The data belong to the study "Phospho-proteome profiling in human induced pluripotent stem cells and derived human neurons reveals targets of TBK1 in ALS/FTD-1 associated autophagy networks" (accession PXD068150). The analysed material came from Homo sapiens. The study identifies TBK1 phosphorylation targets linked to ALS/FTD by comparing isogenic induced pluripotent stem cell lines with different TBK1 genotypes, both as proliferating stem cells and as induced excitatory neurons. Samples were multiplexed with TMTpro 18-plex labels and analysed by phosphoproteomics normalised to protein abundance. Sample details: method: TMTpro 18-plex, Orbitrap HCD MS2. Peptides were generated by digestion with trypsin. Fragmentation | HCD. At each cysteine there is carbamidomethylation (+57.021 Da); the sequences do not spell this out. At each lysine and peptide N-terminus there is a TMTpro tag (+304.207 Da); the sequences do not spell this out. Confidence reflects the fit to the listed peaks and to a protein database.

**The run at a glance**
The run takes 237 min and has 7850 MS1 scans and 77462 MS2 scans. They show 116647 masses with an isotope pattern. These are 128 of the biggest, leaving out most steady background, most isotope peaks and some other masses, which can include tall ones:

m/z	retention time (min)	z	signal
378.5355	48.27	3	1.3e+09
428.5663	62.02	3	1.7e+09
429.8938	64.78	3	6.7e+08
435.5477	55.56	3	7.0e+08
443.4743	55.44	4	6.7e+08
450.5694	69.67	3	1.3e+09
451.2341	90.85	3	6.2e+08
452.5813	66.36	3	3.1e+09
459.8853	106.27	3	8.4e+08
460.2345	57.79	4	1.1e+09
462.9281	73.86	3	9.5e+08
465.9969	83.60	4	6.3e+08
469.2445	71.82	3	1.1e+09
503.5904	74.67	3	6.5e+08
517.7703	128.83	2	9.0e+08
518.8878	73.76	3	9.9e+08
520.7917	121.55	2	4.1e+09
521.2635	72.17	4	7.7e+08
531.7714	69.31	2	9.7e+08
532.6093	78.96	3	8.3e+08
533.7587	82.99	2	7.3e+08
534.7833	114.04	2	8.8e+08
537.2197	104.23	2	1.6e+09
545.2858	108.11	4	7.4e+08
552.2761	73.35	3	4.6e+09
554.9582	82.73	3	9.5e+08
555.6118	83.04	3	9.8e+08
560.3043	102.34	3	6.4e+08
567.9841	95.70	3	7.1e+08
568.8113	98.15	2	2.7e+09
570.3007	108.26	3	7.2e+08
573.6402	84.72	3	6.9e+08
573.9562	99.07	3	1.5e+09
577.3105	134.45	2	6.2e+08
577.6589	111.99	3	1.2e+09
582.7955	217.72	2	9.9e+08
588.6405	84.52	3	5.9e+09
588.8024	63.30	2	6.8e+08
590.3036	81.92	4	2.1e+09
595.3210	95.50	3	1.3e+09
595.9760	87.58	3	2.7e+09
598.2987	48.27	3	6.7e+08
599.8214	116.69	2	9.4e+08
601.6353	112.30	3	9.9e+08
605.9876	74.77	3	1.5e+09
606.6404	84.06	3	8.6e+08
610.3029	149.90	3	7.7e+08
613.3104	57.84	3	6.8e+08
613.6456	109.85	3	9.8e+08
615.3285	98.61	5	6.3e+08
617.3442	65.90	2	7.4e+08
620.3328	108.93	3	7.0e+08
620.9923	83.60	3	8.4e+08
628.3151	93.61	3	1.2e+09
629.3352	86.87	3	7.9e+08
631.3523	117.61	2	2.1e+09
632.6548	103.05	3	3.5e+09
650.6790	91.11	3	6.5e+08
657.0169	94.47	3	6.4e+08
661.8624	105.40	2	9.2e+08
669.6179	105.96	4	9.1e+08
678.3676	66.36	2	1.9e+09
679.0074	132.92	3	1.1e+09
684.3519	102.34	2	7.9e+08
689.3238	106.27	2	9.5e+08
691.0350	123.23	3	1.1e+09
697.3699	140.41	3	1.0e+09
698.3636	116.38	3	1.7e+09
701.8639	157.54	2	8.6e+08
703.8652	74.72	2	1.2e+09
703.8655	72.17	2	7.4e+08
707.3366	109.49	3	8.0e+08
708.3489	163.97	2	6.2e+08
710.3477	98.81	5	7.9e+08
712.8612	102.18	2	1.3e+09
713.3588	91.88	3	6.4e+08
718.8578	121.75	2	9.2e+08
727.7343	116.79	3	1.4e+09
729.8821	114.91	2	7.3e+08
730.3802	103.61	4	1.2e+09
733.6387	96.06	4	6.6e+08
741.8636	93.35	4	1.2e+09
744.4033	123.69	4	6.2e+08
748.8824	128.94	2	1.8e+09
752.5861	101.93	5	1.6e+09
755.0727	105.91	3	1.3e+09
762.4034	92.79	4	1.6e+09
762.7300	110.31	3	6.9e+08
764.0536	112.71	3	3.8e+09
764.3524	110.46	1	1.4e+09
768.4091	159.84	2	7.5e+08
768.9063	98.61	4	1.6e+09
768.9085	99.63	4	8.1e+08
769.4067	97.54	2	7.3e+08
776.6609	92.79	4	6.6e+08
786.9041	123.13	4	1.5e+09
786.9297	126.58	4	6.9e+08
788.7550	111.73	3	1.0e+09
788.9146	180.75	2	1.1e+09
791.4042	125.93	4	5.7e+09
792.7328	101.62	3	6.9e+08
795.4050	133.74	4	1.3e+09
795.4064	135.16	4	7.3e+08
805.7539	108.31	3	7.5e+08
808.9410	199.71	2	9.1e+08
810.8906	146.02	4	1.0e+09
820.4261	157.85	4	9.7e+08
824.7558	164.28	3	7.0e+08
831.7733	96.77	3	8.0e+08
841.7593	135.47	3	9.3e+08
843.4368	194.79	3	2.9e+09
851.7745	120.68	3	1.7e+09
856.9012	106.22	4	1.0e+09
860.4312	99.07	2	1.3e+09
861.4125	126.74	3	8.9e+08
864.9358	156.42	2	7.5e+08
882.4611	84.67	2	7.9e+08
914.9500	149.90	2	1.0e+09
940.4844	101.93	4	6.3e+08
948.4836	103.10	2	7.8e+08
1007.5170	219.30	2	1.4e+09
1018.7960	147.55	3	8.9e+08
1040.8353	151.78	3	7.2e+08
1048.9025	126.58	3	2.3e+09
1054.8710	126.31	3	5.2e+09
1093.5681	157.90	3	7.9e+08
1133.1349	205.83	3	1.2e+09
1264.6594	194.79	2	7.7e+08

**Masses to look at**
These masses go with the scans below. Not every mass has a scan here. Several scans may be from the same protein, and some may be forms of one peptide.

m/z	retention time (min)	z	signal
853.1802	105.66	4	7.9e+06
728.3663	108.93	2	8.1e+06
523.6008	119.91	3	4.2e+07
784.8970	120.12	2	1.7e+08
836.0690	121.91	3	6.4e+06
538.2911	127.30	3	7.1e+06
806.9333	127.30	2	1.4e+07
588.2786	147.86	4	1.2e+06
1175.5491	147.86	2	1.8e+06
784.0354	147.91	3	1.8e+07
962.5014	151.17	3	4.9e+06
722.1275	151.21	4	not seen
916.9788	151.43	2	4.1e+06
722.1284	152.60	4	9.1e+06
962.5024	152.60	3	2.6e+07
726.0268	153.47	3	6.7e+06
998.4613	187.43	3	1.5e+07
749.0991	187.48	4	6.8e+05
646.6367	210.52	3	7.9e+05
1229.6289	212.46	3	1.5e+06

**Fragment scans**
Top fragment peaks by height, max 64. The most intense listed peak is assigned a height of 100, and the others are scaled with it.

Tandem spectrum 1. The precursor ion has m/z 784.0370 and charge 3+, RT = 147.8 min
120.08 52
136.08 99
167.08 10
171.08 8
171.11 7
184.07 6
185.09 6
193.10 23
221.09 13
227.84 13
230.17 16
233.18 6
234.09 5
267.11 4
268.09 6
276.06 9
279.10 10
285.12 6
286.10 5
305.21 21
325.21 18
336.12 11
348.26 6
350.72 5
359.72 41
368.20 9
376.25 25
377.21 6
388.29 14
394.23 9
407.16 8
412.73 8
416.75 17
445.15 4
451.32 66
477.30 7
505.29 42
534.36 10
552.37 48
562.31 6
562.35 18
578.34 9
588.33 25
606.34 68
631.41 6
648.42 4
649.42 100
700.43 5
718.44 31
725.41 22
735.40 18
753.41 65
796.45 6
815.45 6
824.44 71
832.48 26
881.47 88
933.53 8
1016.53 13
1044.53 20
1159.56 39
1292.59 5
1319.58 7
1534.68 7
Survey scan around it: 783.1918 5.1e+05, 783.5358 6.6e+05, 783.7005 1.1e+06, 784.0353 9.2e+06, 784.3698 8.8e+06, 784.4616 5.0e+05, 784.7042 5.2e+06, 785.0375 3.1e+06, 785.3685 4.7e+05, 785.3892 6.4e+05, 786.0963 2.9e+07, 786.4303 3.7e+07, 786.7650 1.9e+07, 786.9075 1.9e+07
Ranking:
- AETFAGYDCTNS(+79.97)PTK [secure, 99%]
Source protein: Rho guanine nucleotide exchange factor 18 (ARHGEF18, Q6ZSZ5)
What each peak is: 451.32 y1, 552.37 y2, 649.42 y3, 325.21 y3++, 376.25 b1, 505.29 b2, 606.34 b3, 753.41 b4, 824.44 b5, 881.47 b6, 1044.53 b7, 1159.56 b8, 1319.58 b9, 1534.68 b11, 534.36 y2-H2O, 631.41 y3-H2O, 718.44 y4-H3PO4, 359.72 y4-H3PO4++, 832.48 y5-H3PO4, 416.75 y5-H3PO4++, 933.53 y6-H3PO4, 588.33 b3-H2O, 735.40 b4-H2O, 348.26 a1, 477.30 a2, 578.34 a3, 725.41 a4, 796.45 a5, 1016.53 a7, 193.10 GY-CO internal, 221.09 GY internal, 276.06 DC internal, 279.10 YD internal, 336.12 GYD internal, 407.16 AGYD internal, 120.08 immonium F, 136.08 immonium Y, 305.21 cleaved tag

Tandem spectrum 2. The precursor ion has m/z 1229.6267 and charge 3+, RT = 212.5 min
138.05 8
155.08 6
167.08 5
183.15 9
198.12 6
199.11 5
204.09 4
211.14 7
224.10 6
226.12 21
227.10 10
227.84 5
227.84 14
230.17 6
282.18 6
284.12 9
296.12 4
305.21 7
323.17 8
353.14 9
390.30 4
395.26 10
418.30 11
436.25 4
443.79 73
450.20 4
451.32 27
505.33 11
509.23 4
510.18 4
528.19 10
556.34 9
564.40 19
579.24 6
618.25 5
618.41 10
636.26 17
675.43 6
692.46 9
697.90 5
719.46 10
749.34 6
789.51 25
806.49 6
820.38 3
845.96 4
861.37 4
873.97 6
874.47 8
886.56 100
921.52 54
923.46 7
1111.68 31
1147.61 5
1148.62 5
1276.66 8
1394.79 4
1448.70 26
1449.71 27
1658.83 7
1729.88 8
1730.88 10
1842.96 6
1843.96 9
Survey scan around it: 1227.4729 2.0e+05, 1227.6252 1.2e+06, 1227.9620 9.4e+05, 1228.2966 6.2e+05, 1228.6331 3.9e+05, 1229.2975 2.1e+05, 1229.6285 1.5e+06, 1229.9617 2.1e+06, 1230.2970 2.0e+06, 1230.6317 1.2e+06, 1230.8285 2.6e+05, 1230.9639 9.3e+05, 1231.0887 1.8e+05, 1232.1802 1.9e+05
Ranking:
- LSLTSDPEEGDPLALGPES(+79.97)PGEPQPPQLK [secure, 99%]
Source protein: FK506-binding protein 15 (FKBP15, Q5T1M5)
What each peak is: 451.32 y1, 564.40 y2, 692.46 y3, 789.51 y4, 395.26 y4++, 886.56 y5, 443.79 y5++, 1111.68 y7, 556.34 y7++, 1394.79 y10, 697.90 y10++, 418.30 b1, 505.33 b2, 618.41 b3, 719.46 b4, 806.49 b5, 921.52 b6, 1147.61 b8, 1276.66 b9, 1448.70 b11, 1658.83 b13, 1729.88 b14, 1842.96 b15, 675.43 y3-NH3, 873.97 y14-H3PO4++, 390.30 a1, 155.08 GP internal, 183.15 PL-CO internal, 198.12 PQ-CO internal, 199.11 PE-CO internal, 211.14 PL internal, 226.12 PQ internal, 227.10 PE internal, 282.18 PLA internal, 284.12 GPE internal, 323.17 PQP internal, 436.25 PPQL internal, 509.23 PGEPQ internal, 528.19 PEEGD internal, 305.21 cleaved tag, 874.47 y14-H3PO4++ 13C, 1148.62 b8 13C, 1449.71 b11 13C, 1730.88 b14 13C, 1843.96 b15 13C

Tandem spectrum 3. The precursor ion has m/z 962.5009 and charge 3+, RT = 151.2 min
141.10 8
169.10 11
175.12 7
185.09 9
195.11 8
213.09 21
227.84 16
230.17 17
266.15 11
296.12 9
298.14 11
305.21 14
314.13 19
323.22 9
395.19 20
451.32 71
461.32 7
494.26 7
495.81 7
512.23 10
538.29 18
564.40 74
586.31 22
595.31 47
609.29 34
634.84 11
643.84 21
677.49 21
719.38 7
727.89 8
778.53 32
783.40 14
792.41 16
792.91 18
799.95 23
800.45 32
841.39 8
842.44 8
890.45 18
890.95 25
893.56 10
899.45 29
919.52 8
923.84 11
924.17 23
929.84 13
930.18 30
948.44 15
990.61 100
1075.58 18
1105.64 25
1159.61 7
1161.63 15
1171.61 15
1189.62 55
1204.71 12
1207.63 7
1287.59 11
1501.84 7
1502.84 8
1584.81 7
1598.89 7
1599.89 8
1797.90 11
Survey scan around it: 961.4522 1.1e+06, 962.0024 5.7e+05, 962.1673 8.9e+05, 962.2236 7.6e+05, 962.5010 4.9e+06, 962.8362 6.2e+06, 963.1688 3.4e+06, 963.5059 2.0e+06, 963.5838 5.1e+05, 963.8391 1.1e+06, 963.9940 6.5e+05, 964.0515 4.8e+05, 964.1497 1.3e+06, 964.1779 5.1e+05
Ranking:
- RVNSASS(+79.97)SNPPAEVDPDTILK [uncertain, 50%]
- RVNSASSS(+79.97)NPPAEVDPDTILK [uncertain, 45%]
Source protein: Polymerase delta-interacting protein 3 (POLDIP3, Q9BY77)
What each peak is, taking the likeliest candidate: 451.32 y1, 564.40 y2, 677.49 y3, 778.53 y4, 893.56 y5, 990.61 y6, 495.81 y6++, 1105.64 y7, 1204.71 y8, 1501.84 y11, 1598.89 y12, 799.95 y12++, 461.32 b1, 919.52 b6, 1287.59 b9, 841.39 b13++, 948.44 b15++, 1075.58 b8-H3PO4, 538.29 b8-H3PO4++, 1189.62 b9-H3PO4, 595.31 b9-H3PO4++, 643.84 b10-H3PO4++, 727.89 b12-H3PO4++, 792.41 b13-H3PO4++, 1797.90 b15-H3PO4, 899.45 b15-H3PO4++, 929.84 prec-H3PO4+++, 141.10 PA-CO internal, 169.10 PA internal, 185.09 DP-CO internal, 195.11 PP internal, 213.09 DP internal, 266.15 PPA internal, 296.12 PDT-H2O internal, 298.14 PAE internal, 314.13 PDT internal, 395.19 PPAE internal, 494.26 PPAEV internal, 512.23 PAEVD internal, 609.29 PPAEVD internal, 305.21 cleaved tag, 792.91 b13-H3PO4++ 13C, 800.45 y12++ 13C, 930.18 prec-H3PO4+++ 13C, 1502.84 y11 13C, 1599.89 y12 13C

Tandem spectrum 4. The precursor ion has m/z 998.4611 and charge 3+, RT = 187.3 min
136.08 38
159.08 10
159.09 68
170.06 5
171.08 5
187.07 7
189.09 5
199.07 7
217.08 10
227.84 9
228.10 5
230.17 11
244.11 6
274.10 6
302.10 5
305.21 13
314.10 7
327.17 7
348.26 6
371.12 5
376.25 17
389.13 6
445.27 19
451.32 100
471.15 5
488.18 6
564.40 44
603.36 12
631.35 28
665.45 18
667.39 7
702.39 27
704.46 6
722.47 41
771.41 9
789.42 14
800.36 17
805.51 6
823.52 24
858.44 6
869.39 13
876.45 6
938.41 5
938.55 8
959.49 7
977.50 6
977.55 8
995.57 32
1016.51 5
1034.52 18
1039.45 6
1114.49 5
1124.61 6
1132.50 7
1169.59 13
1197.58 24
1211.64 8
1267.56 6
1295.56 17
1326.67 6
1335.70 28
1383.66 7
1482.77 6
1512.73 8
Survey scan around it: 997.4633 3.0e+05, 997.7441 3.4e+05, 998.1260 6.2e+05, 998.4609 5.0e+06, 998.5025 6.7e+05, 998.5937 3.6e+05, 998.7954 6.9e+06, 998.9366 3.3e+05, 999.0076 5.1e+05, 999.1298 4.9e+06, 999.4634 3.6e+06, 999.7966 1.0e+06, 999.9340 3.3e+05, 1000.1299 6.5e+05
Ranking:
- AS(+79.97)WASSTGYWGEDSEGDTGTIK [secure, 99%]
Source protein: Rap guanine nucleotide exchange factor 2 (RAPGEF2, Q9Y4G8)
What each peak is: 451.32 y1, 564.40 y2, 665.45 y3, 722.47 y4, 823.52 y5, 938.55 y6, 995.57 y7, 1124.61 y8, 1211.64 y9, 1326.67 y10, 1512.73 y12, 376.25 b1, 800.36 b4, 1132.50 b8, 1295.56 b9, 704.46 y4-H2O, 805.51 y5-H2O, 977.55 y7-H2O, 445.27 b2-H3PO4, 631.35 b3-H3PO4, 702.39 b4-H3PO4, 789.42 b5-H3PO4, 869.39 b5-H2O, 876.45 b6-H3PO4, 977.50 b7-H3PO4, 1034.52 b8-H3PO4, 1114.49 b8-H2O, 1197.58 b9-H3PO4, 1383.66 b10-H3PO4, 348.26 a1, 1267.56 a9, 159.08 AS internal, 171.08 ST-H2O internal, 187.07 GE internal, 189.09 ST internal, 199.07 SE-H2O internal, 217.08 SE internal, 244.11 WG internal, 274.10 SEG internal, 302.10 GED internal, 389.13 GEDS internal, 488.18 WGED internal, 136.08 immonium Y, 159.09 immonium W, 305.21 cleaved tag

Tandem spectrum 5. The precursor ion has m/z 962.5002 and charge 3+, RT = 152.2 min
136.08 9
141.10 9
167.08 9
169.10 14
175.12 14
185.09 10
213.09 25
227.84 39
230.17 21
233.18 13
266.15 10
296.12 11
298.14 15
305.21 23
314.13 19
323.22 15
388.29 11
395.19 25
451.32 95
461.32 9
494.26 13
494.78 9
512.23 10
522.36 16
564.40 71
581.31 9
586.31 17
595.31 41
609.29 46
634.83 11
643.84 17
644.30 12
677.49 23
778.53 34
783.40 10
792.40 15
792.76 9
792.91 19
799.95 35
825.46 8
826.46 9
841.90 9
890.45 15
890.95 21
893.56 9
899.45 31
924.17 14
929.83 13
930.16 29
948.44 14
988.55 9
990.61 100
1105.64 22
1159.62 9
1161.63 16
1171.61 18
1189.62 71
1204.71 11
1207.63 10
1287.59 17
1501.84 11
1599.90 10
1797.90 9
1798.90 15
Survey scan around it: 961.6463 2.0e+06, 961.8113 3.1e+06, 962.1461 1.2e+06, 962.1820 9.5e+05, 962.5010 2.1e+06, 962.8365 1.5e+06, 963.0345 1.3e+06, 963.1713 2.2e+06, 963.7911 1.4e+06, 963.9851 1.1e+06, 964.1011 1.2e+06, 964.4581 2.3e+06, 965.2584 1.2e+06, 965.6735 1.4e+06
Ranking:
- RVNSASS(+79.97)SNPPAEVDPDTILK [uncertain, 60%]
- RVNSAS(+79.97)SSNPPAEVDPDTILK [outside chance, 30%]
- RVNS(+79.97)ASSSNPPAEVDPDTILK [outside chance, 10%]
Source protein: Polymerase delta-interacting protein 3 (POLDIP3, Q9BY77)
What each peak is, taking the likeliest candidate: 451.32 y1, 564.40 y2, 677.49 y3, 778.53 y4, 893.56 y5, 990.61 y6, 1105.64 y7, 1204.71 y8, 1501.84 y11, 799.95 y12++, 461.32 b1, 1287.59 b9, 644.30 b9++, 948.44 b15++, 988.55 b7-H3PO4, 494.78 b7-H3PO4++, 1189.62 b9-H3PO4, 595.31 b9-H3PO4++, 643.84 b10-H3PO4++, 792.40 b13-H3PO4++, 1797.90 b15-H3PO4, 899.45 b15-H3PO4++, 141.10 PA-CO internal, 169.10 PA internal, 185.09 DP-CO internal, 213.09 DP internal, 266.15 PPA internal, 296.12 PDT-H2O internal, 298.14 PAE internal, 314.13 PDT internal, 395.19 PPAE internal, 494.26 PPAEV internal, 512.23 PAEVD internal, 609.29 PPAEVD internal, 305.21 cleaved tag, 792.91 b13-H3PO4++ 13C, 1798.90 b15-H3PO4 13C

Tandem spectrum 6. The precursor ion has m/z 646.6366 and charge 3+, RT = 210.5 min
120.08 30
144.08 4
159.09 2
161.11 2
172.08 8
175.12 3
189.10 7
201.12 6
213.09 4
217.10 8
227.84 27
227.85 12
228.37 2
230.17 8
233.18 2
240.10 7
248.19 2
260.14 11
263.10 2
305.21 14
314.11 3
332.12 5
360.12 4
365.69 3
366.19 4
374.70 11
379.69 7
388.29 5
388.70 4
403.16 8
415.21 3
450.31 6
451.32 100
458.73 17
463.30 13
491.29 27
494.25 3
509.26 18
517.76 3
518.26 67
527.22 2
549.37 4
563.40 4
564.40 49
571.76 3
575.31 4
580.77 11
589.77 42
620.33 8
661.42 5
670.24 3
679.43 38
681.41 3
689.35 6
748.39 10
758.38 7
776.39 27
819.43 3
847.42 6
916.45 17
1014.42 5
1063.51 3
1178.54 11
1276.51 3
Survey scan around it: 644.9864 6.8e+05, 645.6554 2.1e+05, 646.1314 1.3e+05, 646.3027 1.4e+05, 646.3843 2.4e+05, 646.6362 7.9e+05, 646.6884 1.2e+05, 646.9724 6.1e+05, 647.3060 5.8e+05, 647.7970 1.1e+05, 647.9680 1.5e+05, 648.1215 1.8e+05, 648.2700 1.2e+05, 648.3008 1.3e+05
Ranking:
- WES(+79.97)SAS(+79.97)FDLK [favoured, 75%]
- WESS(+79.97)AS(+79.97)FDLK [outside chance, 25%]
Source protein: Rho guanine nucleotide exchange factor 18 (ARHGEF18, Q6ZSZ5)
What each peak is, taking the likeliest candidate: 451.32 y1, 564.40 y2, 679.43 y3, 491.29 b1, 620.33 b2, 661.42 y3-H2O, 689.35 b3-H3PO4, 776.39 b4-H3PO4, 847.42 b5-H3PO4, 1014.42 b6-H3PO4, 1276.51 b8-H3PO4, 463.30 a1, 263.10 FD internal, 120.08 immonium F, 159.09 immonium W, 305.21 cleaved tag

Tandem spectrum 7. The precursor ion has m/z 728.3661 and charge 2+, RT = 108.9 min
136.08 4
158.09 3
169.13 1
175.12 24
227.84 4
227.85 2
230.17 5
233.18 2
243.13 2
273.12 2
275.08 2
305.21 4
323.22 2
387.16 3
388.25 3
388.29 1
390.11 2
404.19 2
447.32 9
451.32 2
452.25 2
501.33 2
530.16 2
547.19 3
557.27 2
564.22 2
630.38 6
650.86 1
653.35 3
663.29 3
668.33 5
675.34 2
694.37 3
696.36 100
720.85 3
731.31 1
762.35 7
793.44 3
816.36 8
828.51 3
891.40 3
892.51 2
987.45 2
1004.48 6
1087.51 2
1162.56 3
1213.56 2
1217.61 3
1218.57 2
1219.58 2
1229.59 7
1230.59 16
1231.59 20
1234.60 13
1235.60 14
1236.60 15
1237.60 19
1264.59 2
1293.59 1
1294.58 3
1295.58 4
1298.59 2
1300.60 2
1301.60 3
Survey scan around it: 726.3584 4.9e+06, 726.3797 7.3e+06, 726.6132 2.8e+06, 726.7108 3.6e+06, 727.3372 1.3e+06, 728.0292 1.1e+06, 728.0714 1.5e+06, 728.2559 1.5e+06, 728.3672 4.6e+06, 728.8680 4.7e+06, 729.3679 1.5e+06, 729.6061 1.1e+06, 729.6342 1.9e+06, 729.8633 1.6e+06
Ranking:
- M(+15.99)IEVVCNDR [secure, 99%]
Source protein: Ubiquitin-like protein 5 (UBL5, Q9BZL1)
What each peak is: 175.12 y1, 404.19 y3, 564.22 y4, 663.29 y5, 762.35 y6, 891.40 y7, 1004.48 y8, 452.25 b1, 694.37 b3, 793.44 b4, 892.51 b5, 158.09 y1-NH3, 273.12 y2-NH3, 387.16 y3-NH3, 547.19 y4-NH3, 987.45 y8-NH3, 501.33 b2-CH4SO, 630.38 b3-CH4SO, 828.51 b5-CH4SO, 1217.61 b8-CH4SO, 1264.59 b8-NH3, 696.36 prec-CH4SO++, 305.21 cleaved tag

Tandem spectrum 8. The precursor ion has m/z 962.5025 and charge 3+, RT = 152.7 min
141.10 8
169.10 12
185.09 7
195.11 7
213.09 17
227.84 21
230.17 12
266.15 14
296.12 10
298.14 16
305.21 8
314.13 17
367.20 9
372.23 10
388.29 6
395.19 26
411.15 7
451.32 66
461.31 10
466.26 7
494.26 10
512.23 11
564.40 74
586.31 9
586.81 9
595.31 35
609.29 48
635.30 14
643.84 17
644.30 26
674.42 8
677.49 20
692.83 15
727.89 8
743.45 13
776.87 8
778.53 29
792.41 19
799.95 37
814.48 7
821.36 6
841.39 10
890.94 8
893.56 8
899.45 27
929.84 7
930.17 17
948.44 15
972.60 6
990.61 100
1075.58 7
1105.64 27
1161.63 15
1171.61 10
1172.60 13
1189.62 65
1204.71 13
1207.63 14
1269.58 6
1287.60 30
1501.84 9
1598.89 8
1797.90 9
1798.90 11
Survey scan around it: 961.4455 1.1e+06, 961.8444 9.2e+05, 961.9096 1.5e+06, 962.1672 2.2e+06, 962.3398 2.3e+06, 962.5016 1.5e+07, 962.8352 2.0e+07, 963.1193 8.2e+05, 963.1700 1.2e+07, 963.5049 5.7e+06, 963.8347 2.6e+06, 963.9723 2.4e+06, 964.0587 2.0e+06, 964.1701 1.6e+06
Ranking:
- RVNS(+79.97)ASSSNPPAEVDPDTILK [probable, 85%]
- RVNSASS(+79.97)SNPPAEVDPDTILK [outside chance, 5%]
Source protein: Polymerase delta-interacting protein 3 (POLDIP3, Q9BY77)
What each peak is, taking the likeliest candidate: 451.32 y1, 564.40 y2, 677.49 y3, 778.53 y4, 893.56 y5, 990.61 y6, 1105.64 y7, 1204.71 y8, 1501.84 y11, 1598.89 y12, 799.95 y12++, 461.31 b1, 674.42 b3, 1287.60 b9, 644.30 b9++, 692.83 b10++, 776.87 b12++, 841.39 b13++, 948.44 b15++, 972.60 y6-H2O, 743.45 b4-H3PO4, 372.23 b4-H3PO4++, 814.48 b5-H3PO4, 1075.58 b8-H3PO4, 1189.62 b9-H3PO4, 1269.58 b9-H2O, 595.31 b9-H3PO4++, 635.30 b9-H2O++, 643.84 b10-H3PO4++, 727.89 b12-H3PO4++, 792.41 b13-H3PO4++, 1797.90 b15-H3PO4, 899.45 b15-H3PO4++, 929.84 prec-H3PO4+++, 141.10 PA-CO internal, 169.10 PA internal, 185.09 DP-CO internal, 195.11 PP internal, 213.09 DP internal, 266.15 PPA internal, 296.12 PDT-H2O internal, 298.14 PAE internal, 314.13 PDT internal, 395.19 PPAE internal, 494.26 PPAEV internal, 512.23 PAEVD internal, 609.29 PPAEVD internal, 305.21 cleaved tag, 930.17 prec-H3PO4+++ 13C, 1798.90 b15-H3PO4 13C

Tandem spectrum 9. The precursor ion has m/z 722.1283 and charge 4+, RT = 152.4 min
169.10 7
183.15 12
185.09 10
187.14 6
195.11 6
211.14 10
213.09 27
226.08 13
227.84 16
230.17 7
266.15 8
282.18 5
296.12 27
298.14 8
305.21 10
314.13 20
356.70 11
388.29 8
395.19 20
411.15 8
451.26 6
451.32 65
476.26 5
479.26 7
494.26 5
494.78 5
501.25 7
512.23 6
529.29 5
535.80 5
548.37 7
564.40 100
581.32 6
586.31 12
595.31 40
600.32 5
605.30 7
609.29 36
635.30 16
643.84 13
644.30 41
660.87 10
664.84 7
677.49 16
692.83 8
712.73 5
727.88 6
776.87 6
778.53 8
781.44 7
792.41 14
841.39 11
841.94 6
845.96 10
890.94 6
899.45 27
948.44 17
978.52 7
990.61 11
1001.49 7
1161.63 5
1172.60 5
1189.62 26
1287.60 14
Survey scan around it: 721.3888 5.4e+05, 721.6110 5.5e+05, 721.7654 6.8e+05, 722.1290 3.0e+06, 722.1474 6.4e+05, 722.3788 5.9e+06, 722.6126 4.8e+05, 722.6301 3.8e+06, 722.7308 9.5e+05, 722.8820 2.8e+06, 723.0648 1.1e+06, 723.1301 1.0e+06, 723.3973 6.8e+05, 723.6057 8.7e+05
The same neutral mass as scan 8, in a different charge state and at about the same time. A modification may sit on another residue here, which would move the fragments between the two sites. Recurring here: scan 8's b12++, b13++, b15++, y1, y2, y3, y4 and y6.
Ranking:
- RVNSAS(+79.97)SSNPPAEVDPDTILK [uncertain, 60%]
- RVNS(+79.97)ASSSNPPAEVDPDTILK [outside chance, 30%]
- RVNSASS(+79.97)SNPPAEVDPDTILK [outside chance, 10%]
Source protein: Polymerase delta-interacting protein 3 (POLDIP3, Q9BY77)
What each peak is, taking the likeliest candidate: 451.32 y1, 564.40 y2, 677.49 y3, 778.53 y4, 990.61 y6, 1287.60 b9, 644.30 b9++, 692.83 b10++, 776.87 b12++, 841.39 b13++, 948.44 b15++, 978.52 y16-H3PO4++, 451.26 b6-H3PO4++, 494.78 b7-H3PO4++, 1189.62 b9-H3PO4, 595.31 b9-H3PO4++, 635.30 b9-H2O++, 643.84 b10-H3PO4++, 727.88 b12-H3PO4++, 792.41 b13-H3PO4++, 841.94 b14-H3PO4++, 899.45 b15-H3PO4++, 169.10 PA internal, 185.09 DP-CO internal, 195.11 PP internal, 213.09 DP internal, 266.15 PPA internal, 296.12 PDT-H2O internal, 298.14 PAE internal, 314.13 PDT internal, 395.19 PPAE internal, 494.26 PPAEV internal, 512.23 PAEVD internal, 609.29 PPAEVD internal, 305.21 cleaved tag

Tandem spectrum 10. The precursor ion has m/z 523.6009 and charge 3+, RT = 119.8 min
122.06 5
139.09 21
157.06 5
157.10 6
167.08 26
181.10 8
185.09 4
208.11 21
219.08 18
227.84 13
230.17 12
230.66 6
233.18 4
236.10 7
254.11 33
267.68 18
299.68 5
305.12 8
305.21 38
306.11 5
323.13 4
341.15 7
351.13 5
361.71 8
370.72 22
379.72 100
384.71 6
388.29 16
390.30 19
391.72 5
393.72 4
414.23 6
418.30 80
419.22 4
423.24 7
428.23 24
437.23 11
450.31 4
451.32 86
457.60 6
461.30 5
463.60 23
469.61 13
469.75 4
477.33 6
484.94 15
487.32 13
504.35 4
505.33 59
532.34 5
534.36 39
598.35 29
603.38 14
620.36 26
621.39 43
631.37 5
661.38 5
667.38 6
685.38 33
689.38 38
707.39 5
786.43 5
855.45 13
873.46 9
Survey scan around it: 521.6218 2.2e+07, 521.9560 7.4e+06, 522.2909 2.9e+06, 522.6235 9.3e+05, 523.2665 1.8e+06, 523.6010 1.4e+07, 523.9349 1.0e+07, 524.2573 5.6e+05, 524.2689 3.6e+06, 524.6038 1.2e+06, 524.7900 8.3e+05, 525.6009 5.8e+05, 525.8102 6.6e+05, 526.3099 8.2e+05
Ranking:
- LSDS(+79.97)PSM(+15.99)K [secure, 99%]
Source protein: Polymerase delta-interacting protein 3 (POLDIP3, Q9BY77)
What each peak is: 451.32 y1, 598.35 y2, 299.68 y2++, 685.38 y3, 391.72 y4++, 418.30 b1, 505.33 b2, 620.36 b3, 534.36 y2-CH4SO, 267.68 y2-CH4SO++, 621.39 y3-CH4SO, 667.38 y3-H2O, 487.32 b2-H2O, 689.38 b4-H3PO4, 786.43 b5-H3PO4, 873.46 b6-H3PO4, 390.30 a1, 477.33 a2, 305.21 cleaved tag

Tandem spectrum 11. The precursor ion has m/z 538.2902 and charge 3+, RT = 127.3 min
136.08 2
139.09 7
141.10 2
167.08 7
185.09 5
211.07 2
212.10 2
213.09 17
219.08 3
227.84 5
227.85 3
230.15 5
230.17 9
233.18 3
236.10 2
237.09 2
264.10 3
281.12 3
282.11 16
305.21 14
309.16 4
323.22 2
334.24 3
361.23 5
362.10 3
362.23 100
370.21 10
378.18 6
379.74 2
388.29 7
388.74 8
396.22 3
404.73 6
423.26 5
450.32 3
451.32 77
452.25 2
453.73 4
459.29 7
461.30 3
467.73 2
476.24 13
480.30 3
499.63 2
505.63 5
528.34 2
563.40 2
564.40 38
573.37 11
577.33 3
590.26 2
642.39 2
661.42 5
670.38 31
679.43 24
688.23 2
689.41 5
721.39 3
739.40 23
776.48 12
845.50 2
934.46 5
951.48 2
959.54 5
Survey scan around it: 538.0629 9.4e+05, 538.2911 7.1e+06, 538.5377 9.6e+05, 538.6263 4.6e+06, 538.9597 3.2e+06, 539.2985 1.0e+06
Ranking:
- GPPNS(+79.97)PDLK [secure, 99%]
Source protein: Rho guanine nucleotide exchange factor 18 (ARHGEF18, Q6ZSZ5)
What each peak is: 451.32 y1, 564.40 y2, 679.43 y3, 776.48 y4, 388.74 y4++, 362.23 b1, 459.29 b2, 670.38 b4, 661.42 y3-H2O, 379.74 y4-H2O++, 845.50 y5-H3PO4, 423.26 y5-H3PO4++, 959.54 y6-H3PO4, 577.33 y8-H3PO4++, 739.40 b5-H3PO4, 951.48 b7-H3PO4, 334.24 a1, 528.34 a3, 642.39 a4, 505.63 prec-H3PO4+++, 185.09 PD-CO internal, 212.10 PN internal, 213.09 PD internal, 309.16 PPN internal, 688.23 PPNS(+79.97)PD internal, 305.21 cleaved tag

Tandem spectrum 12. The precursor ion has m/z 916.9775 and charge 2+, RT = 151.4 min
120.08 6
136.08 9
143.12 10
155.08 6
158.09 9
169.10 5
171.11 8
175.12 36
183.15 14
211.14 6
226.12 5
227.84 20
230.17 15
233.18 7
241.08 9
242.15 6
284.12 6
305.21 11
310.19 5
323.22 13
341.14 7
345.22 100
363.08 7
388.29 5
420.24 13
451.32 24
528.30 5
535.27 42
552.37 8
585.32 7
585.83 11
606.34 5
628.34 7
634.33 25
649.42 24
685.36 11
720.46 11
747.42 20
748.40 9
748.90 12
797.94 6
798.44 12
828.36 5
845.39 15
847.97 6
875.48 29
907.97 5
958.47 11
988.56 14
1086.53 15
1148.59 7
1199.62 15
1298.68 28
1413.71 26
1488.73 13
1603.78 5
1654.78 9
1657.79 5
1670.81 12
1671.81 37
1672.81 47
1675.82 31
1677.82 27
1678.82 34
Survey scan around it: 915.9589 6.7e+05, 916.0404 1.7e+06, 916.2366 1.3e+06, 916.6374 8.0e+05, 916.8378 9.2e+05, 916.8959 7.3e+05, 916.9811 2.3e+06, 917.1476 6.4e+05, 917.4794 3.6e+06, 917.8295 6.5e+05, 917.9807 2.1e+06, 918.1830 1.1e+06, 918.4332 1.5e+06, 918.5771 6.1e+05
Ranking:
- DDVIQICGPADGIR [secure, 99%]
Source protein: Alpha-globin transcription factor CP2 (TFCP2, Q12800)
What each peak is: 175.12 y1, 345.22 y3, 628.34 y6, 685.36 y7, 845.39 y8, 958.47 y9, 1086.53 y10, 1199.62 y11, 1298.68 y12, 1413.71 y13, 420.24 b1, 535.27 b2, 634.33 b3, 747.42 b4, 875.48 b5, 988.56 b6, 1148.59 b7, 1488.73 b11, 158.09 y1-NH3, 828.36 y8-NH3, 606.34 a3, 907.97 prec-H2O++, 143.12 GI-CO internal, 155.08 GP internal, 169.10 PA internal, 171.11 GI internal, 226.12 GPA internal, 242.15 IQ internal, 284.12 PAD internal, 341.14 GPAD internal, 305.21 cleaved tag

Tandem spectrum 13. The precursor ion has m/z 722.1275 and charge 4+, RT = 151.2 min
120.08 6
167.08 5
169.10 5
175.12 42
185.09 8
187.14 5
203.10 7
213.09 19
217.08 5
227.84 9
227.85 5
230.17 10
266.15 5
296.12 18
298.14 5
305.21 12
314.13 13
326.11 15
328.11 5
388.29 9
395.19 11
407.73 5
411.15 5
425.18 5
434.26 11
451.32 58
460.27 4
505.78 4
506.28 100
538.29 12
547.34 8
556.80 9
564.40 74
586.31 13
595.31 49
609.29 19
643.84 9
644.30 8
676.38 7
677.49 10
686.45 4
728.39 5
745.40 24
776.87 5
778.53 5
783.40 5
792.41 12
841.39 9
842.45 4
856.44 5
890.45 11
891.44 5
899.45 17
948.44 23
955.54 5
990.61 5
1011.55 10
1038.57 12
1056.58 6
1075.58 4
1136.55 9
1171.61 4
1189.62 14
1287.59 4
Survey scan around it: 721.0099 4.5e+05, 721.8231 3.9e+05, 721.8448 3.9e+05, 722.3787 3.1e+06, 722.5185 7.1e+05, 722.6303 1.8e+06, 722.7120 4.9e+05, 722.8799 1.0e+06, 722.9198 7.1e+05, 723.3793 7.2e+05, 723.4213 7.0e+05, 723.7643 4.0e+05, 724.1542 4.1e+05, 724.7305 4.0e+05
Same neutral mass as scan 8, at another charge. A modification may sit on another residue here, which would move the fragments between the two sites. The peaks in common include scan 8's b12++, b13++, b15++, y1, y2, y3, y4 and y6.
Ranking:
- RVNSASS(+79.97)SNPPAEVDPDTILK [uncertain, 60%]
- RVNSASSS(+79.97)NPPAEVDPDTILK [outside chance, 25%]
- RVNSAS(+79.97)SSNPPAEVDPDTILK [outside chance, 10%]
Source protein: Polymerase delta-interacting protein 3 (POLDIP3, Q9BY77)
What each peak is, taking the likeliest candidate: 451.32 y1, 564.40 y2, 677.49 y3, 778.53 y4, 990.61 y6, 460.27 b6++, 1287.59 b9, 644.30 b9++, 776.87 b12++, 841.39 b13++, 948.44 b15++, 1075.58 b8-H3PO4, 538.29 b8-H3PO4++, 1189.62 b9-H3PO4, 595.31 b9-H3PO4++, 643.84 b10-H3PO4++, 792.41 b13-H3PO4++, 899.45 b15-H3PO4++, 266.15 PPA internal, 296.12 PDT-H2O internal, 298.14 PAE internal, 314.13 PDT internal, 328.11 DPD internal, 395.19 PPAE internal, 609.29 PPAEVD internal, 305.21 cleaved tag

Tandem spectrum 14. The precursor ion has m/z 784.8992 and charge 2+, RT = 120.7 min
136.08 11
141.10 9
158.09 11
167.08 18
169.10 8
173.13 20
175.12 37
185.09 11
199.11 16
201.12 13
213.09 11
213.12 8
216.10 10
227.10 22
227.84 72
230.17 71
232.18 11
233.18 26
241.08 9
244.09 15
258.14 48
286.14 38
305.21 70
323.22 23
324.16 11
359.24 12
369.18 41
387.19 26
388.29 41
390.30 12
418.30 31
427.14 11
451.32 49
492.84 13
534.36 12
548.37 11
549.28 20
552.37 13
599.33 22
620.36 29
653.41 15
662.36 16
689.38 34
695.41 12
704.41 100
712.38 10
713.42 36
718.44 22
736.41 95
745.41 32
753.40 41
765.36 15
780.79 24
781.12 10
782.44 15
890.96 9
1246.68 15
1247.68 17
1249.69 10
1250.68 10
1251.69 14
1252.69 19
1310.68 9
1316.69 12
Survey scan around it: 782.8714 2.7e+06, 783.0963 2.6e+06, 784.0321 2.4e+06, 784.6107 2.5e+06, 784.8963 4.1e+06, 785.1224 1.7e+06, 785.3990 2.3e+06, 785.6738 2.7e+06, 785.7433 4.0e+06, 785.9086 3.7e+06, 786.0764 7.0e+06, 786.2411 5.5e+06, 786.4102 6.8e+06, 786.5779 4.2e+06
Same neutral mass as scan 10, in a different charge state. The peaks in common include scan 10's b1, b3 and y1.
Ranking:
- LSDS(+79.97)PSM(+15.99)K [probable, 90%]
Source protein: Polymerase delta-interacting protein 3 (POLDIP3, Q9BY77)
What each peak is: 451.32 y1, 782.44 y4, 418.30 b1, 620.36 b3, 534.36 y2-CH4SO, 718.44 y4-CH4SO, 689.38 b4-H3PO4, 390.30 a1, 305.21 cleaved tag

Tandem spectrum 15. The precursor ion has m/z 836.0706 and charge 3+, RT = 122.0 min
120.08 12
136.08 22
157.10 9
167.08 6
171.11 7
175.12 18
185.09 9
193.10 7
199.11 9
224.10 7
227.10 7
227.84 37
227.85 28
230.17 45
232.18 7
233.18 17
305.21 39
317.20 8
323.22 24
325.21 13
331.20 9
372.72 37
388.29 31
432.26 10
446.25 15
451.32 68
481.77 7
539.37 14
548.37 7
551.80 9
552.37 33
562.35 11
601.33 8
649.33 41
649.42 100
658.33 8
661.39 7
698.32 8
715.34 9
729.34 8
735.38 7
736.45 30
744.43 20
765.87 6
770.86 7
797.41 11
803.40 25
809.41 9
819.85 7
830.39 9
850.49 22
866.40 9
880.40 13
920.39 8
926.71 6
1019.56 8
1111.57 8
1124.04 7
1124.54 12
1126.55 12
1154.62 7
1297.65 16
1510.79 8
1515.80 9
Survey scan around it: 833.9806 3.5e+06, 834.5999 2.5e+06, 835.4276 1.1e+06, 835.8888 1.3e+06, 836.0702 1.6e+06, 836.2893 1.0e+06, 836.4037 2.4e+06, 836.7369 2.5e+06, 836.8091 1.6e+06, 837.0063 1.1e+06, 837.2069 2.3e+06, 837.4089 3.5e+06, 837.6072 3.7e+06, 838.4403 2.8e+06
Compared with scan 1, this peptide measures about 156.10 Da heavier. Recurring here: that scan's y1, y2, y3 and y3++. Shifted by that mass: scan 1's b2 to 661.39 (b3 here).
Ranking:
- RAET(+79.97)FAGYDCTNSPTK [secure, 99%]
Source protein: Rho guanine nucleotide exchange factor 18 (ARHGEF18, Q6ZSZ5)
What each peak is: 451.32 y1, 552.37 y2, 649.42 y3, 325.21 y3++, 736.45 y4, 850.49 y5, 1111.57 y7, 661.39 b3, 331.20 b3++, 698.32 b9++, 744.43 b4-H3PO4, 372.72 b4-H3PO4++, 446.25 b5-H3PO4++, 481.77 b6-H3PO4++, 1019.56 b7-H3PO4, 1297.65 b9-H3PO4, 649.33 b9-H3PO4++, 729.34 b10-H3PO4++, 819.85 b11-H2O++, 880.40 b13-H3PO4++, 920.39 b13-H2O++, 803.40 prec-H3PO4+++, 830.39 prec-NH3+++, 157.10 SP-CO internal, 167.08 SP-H2O internal, 171.11 PT-CO internal, 185.09 SP internal, 199.11 PT internal, 120.08 immonium F, 136.08 immonium Y, 305.21 cleaved tag

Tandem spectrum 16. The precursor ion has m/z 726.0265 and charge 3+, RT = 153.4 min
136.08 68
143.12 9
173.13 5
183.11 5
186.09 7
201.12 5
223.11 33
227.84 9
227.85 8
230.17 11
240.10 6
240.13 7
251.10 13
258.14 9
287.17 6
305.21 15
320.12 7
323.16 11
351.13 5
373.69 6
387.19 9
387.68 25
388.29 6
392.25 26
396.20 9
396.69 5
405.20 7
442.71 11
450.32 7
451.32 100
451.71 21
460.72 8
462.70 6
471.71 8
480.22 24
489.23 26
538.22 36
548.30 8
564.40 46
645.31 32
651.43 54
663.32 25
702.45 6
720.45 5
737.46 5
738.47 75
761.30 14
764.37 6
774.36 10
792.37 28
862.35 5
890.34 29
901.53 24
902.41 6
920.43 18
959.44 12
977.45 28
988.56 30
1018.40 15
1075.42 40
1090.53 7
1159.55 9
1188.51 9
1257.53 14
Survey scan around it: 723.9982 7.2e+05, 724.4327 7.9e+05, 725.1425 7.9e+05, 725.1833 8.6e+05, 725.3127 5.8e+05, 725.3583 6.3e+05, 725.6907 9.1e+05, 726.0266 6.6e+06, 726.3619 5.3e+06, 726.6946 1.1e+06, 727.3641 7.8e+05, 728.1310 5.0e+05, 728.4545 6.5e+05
Ranking:
- SS(+79.97)SDEQGLSYSSLK [uncertain, 50%]
- SSS(+79.97)DEQGLSYSSLK [uncertain, 45%]
Source protein: Interleukin-1 receptor accessory protein (IL1RAP, Q9NPH3)
What each peak is, taking the likeliest candidate: 451.32 y1, 564.40 y2, 651.43 y3, 738.47 y4, 901.53 y5, 988.56 y6, 392.25 b1, 761.30 b4, 890.34 b5, 1018.40 b6, 1075.42 b7, 1188.51 b8, 720.45 y4-H2O, 548.30 b3-H3PO4, 663.32 b4-H3PO4, 792.37 b5-H3PO4, 920.43 b6-H3PO4, 977.45 b7-H3PO4, 1090.53 b8-H3PO4, 1257.53 b9-H2O, 862.35 a5, 173.13 LS-CO internal, 183.11 LS-H2O internal, 186.09 QG internal, 201.12 LS internal, 223.11 SY-CO internal, 240.13 GLS-H2O internal, 251.10 SY internal, 258.14 GLS internal, 136.08 immonium Y, 305.21 cleaved tag

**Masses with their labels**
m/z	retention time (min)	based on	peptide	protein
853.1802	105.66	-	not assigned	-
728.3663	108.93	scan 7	M(+15.99)IEVVCNDR	UBL5
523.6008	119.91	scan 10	LSDS(+79.97)PSM(+15.99)K	POLDIP3
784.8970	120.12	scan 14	LSDS(+79.97)PSM(+15.99)K	POLDIP3
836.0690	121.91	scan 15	RAET(+79.97)FAGYDCTNSPTK	ARHGEF18
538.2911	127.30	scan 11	GPPNS(+79.97)PDLK	ARHGEF18
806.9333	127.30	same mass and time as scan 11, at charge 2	GPPNS(+79.97)PDLK	ARHGEF18
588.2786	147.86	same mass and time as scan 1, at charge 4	AETFAGYDCTNS(+79.97)PTK	ARHGEF18
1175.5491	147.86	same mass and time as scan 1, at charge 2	AETFAGYDCTNS(+79.97)PTK	ARHGEF18
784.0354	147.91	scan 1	AETFAGYDCTNS(+79.97)PTK	ARHGEF18
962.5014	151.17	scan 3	RVNSASS(+79.97)SNPPAEVDPDTILK (site uncertain)	POLDIP3
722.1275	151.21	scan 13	RVNSASS(+79.97)SNPPAEVDPDTILK (site uncertain)	POLDIP3
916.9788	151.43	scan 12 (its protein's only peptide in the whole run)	DDVIQICGPADGIR	TFCP2 (rests on one peptide)
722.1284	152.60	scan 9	RVNSAS(+79.97)SSNPPAEVDPDTILK (site uncertain)	POLDIP3
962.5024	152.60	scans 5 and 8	RVNS(+79.97)ASSSNPPAEVDPDTILK (site uncertain)	POLDIP3
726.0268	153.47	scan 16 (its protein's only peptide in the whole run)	SS(+79.97)SDEQGLSYSSLK (site uncertain)	IL1RAP (rests on one peptide)
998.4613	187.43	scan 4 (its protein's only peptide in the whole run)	AS(+79.97)WASSTGYWGEDSEGDTGTIK	RAPGEF2 (rests on one peptide)
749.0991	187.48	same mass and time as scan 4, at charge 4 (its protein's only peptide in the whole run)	AS(+79.97)WASSTGYWGEDSEGDTGTIK	RAPGEF2 (rests on one peptide)
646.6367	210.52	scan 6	WES(+79.97)SAS(+79.97)FDLK (site uncertain)	ARHGEF18
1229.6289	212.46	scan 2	LSLTSDPEEGDPLALGPES(+79.97)PGEPQPPQLK	FKBP15

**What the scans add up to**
- Scans 1, 6, 11 and 15: 4 peptides of Rho guanine nucleotide exchange factor 18 (ARHGEF18, Q6ZSZ5). These scans cover residues 909-924, 944-952 and 1259-1268 of its 1361 residues.
- Scans 3, 5, 8, 9, 10, 13 and 14: 2 peptides of Polymerase delta-interacting protein 3 (POLDIP3, Q9BY77). These scans cover residues 365-372 and 380-400 of its 421 residues.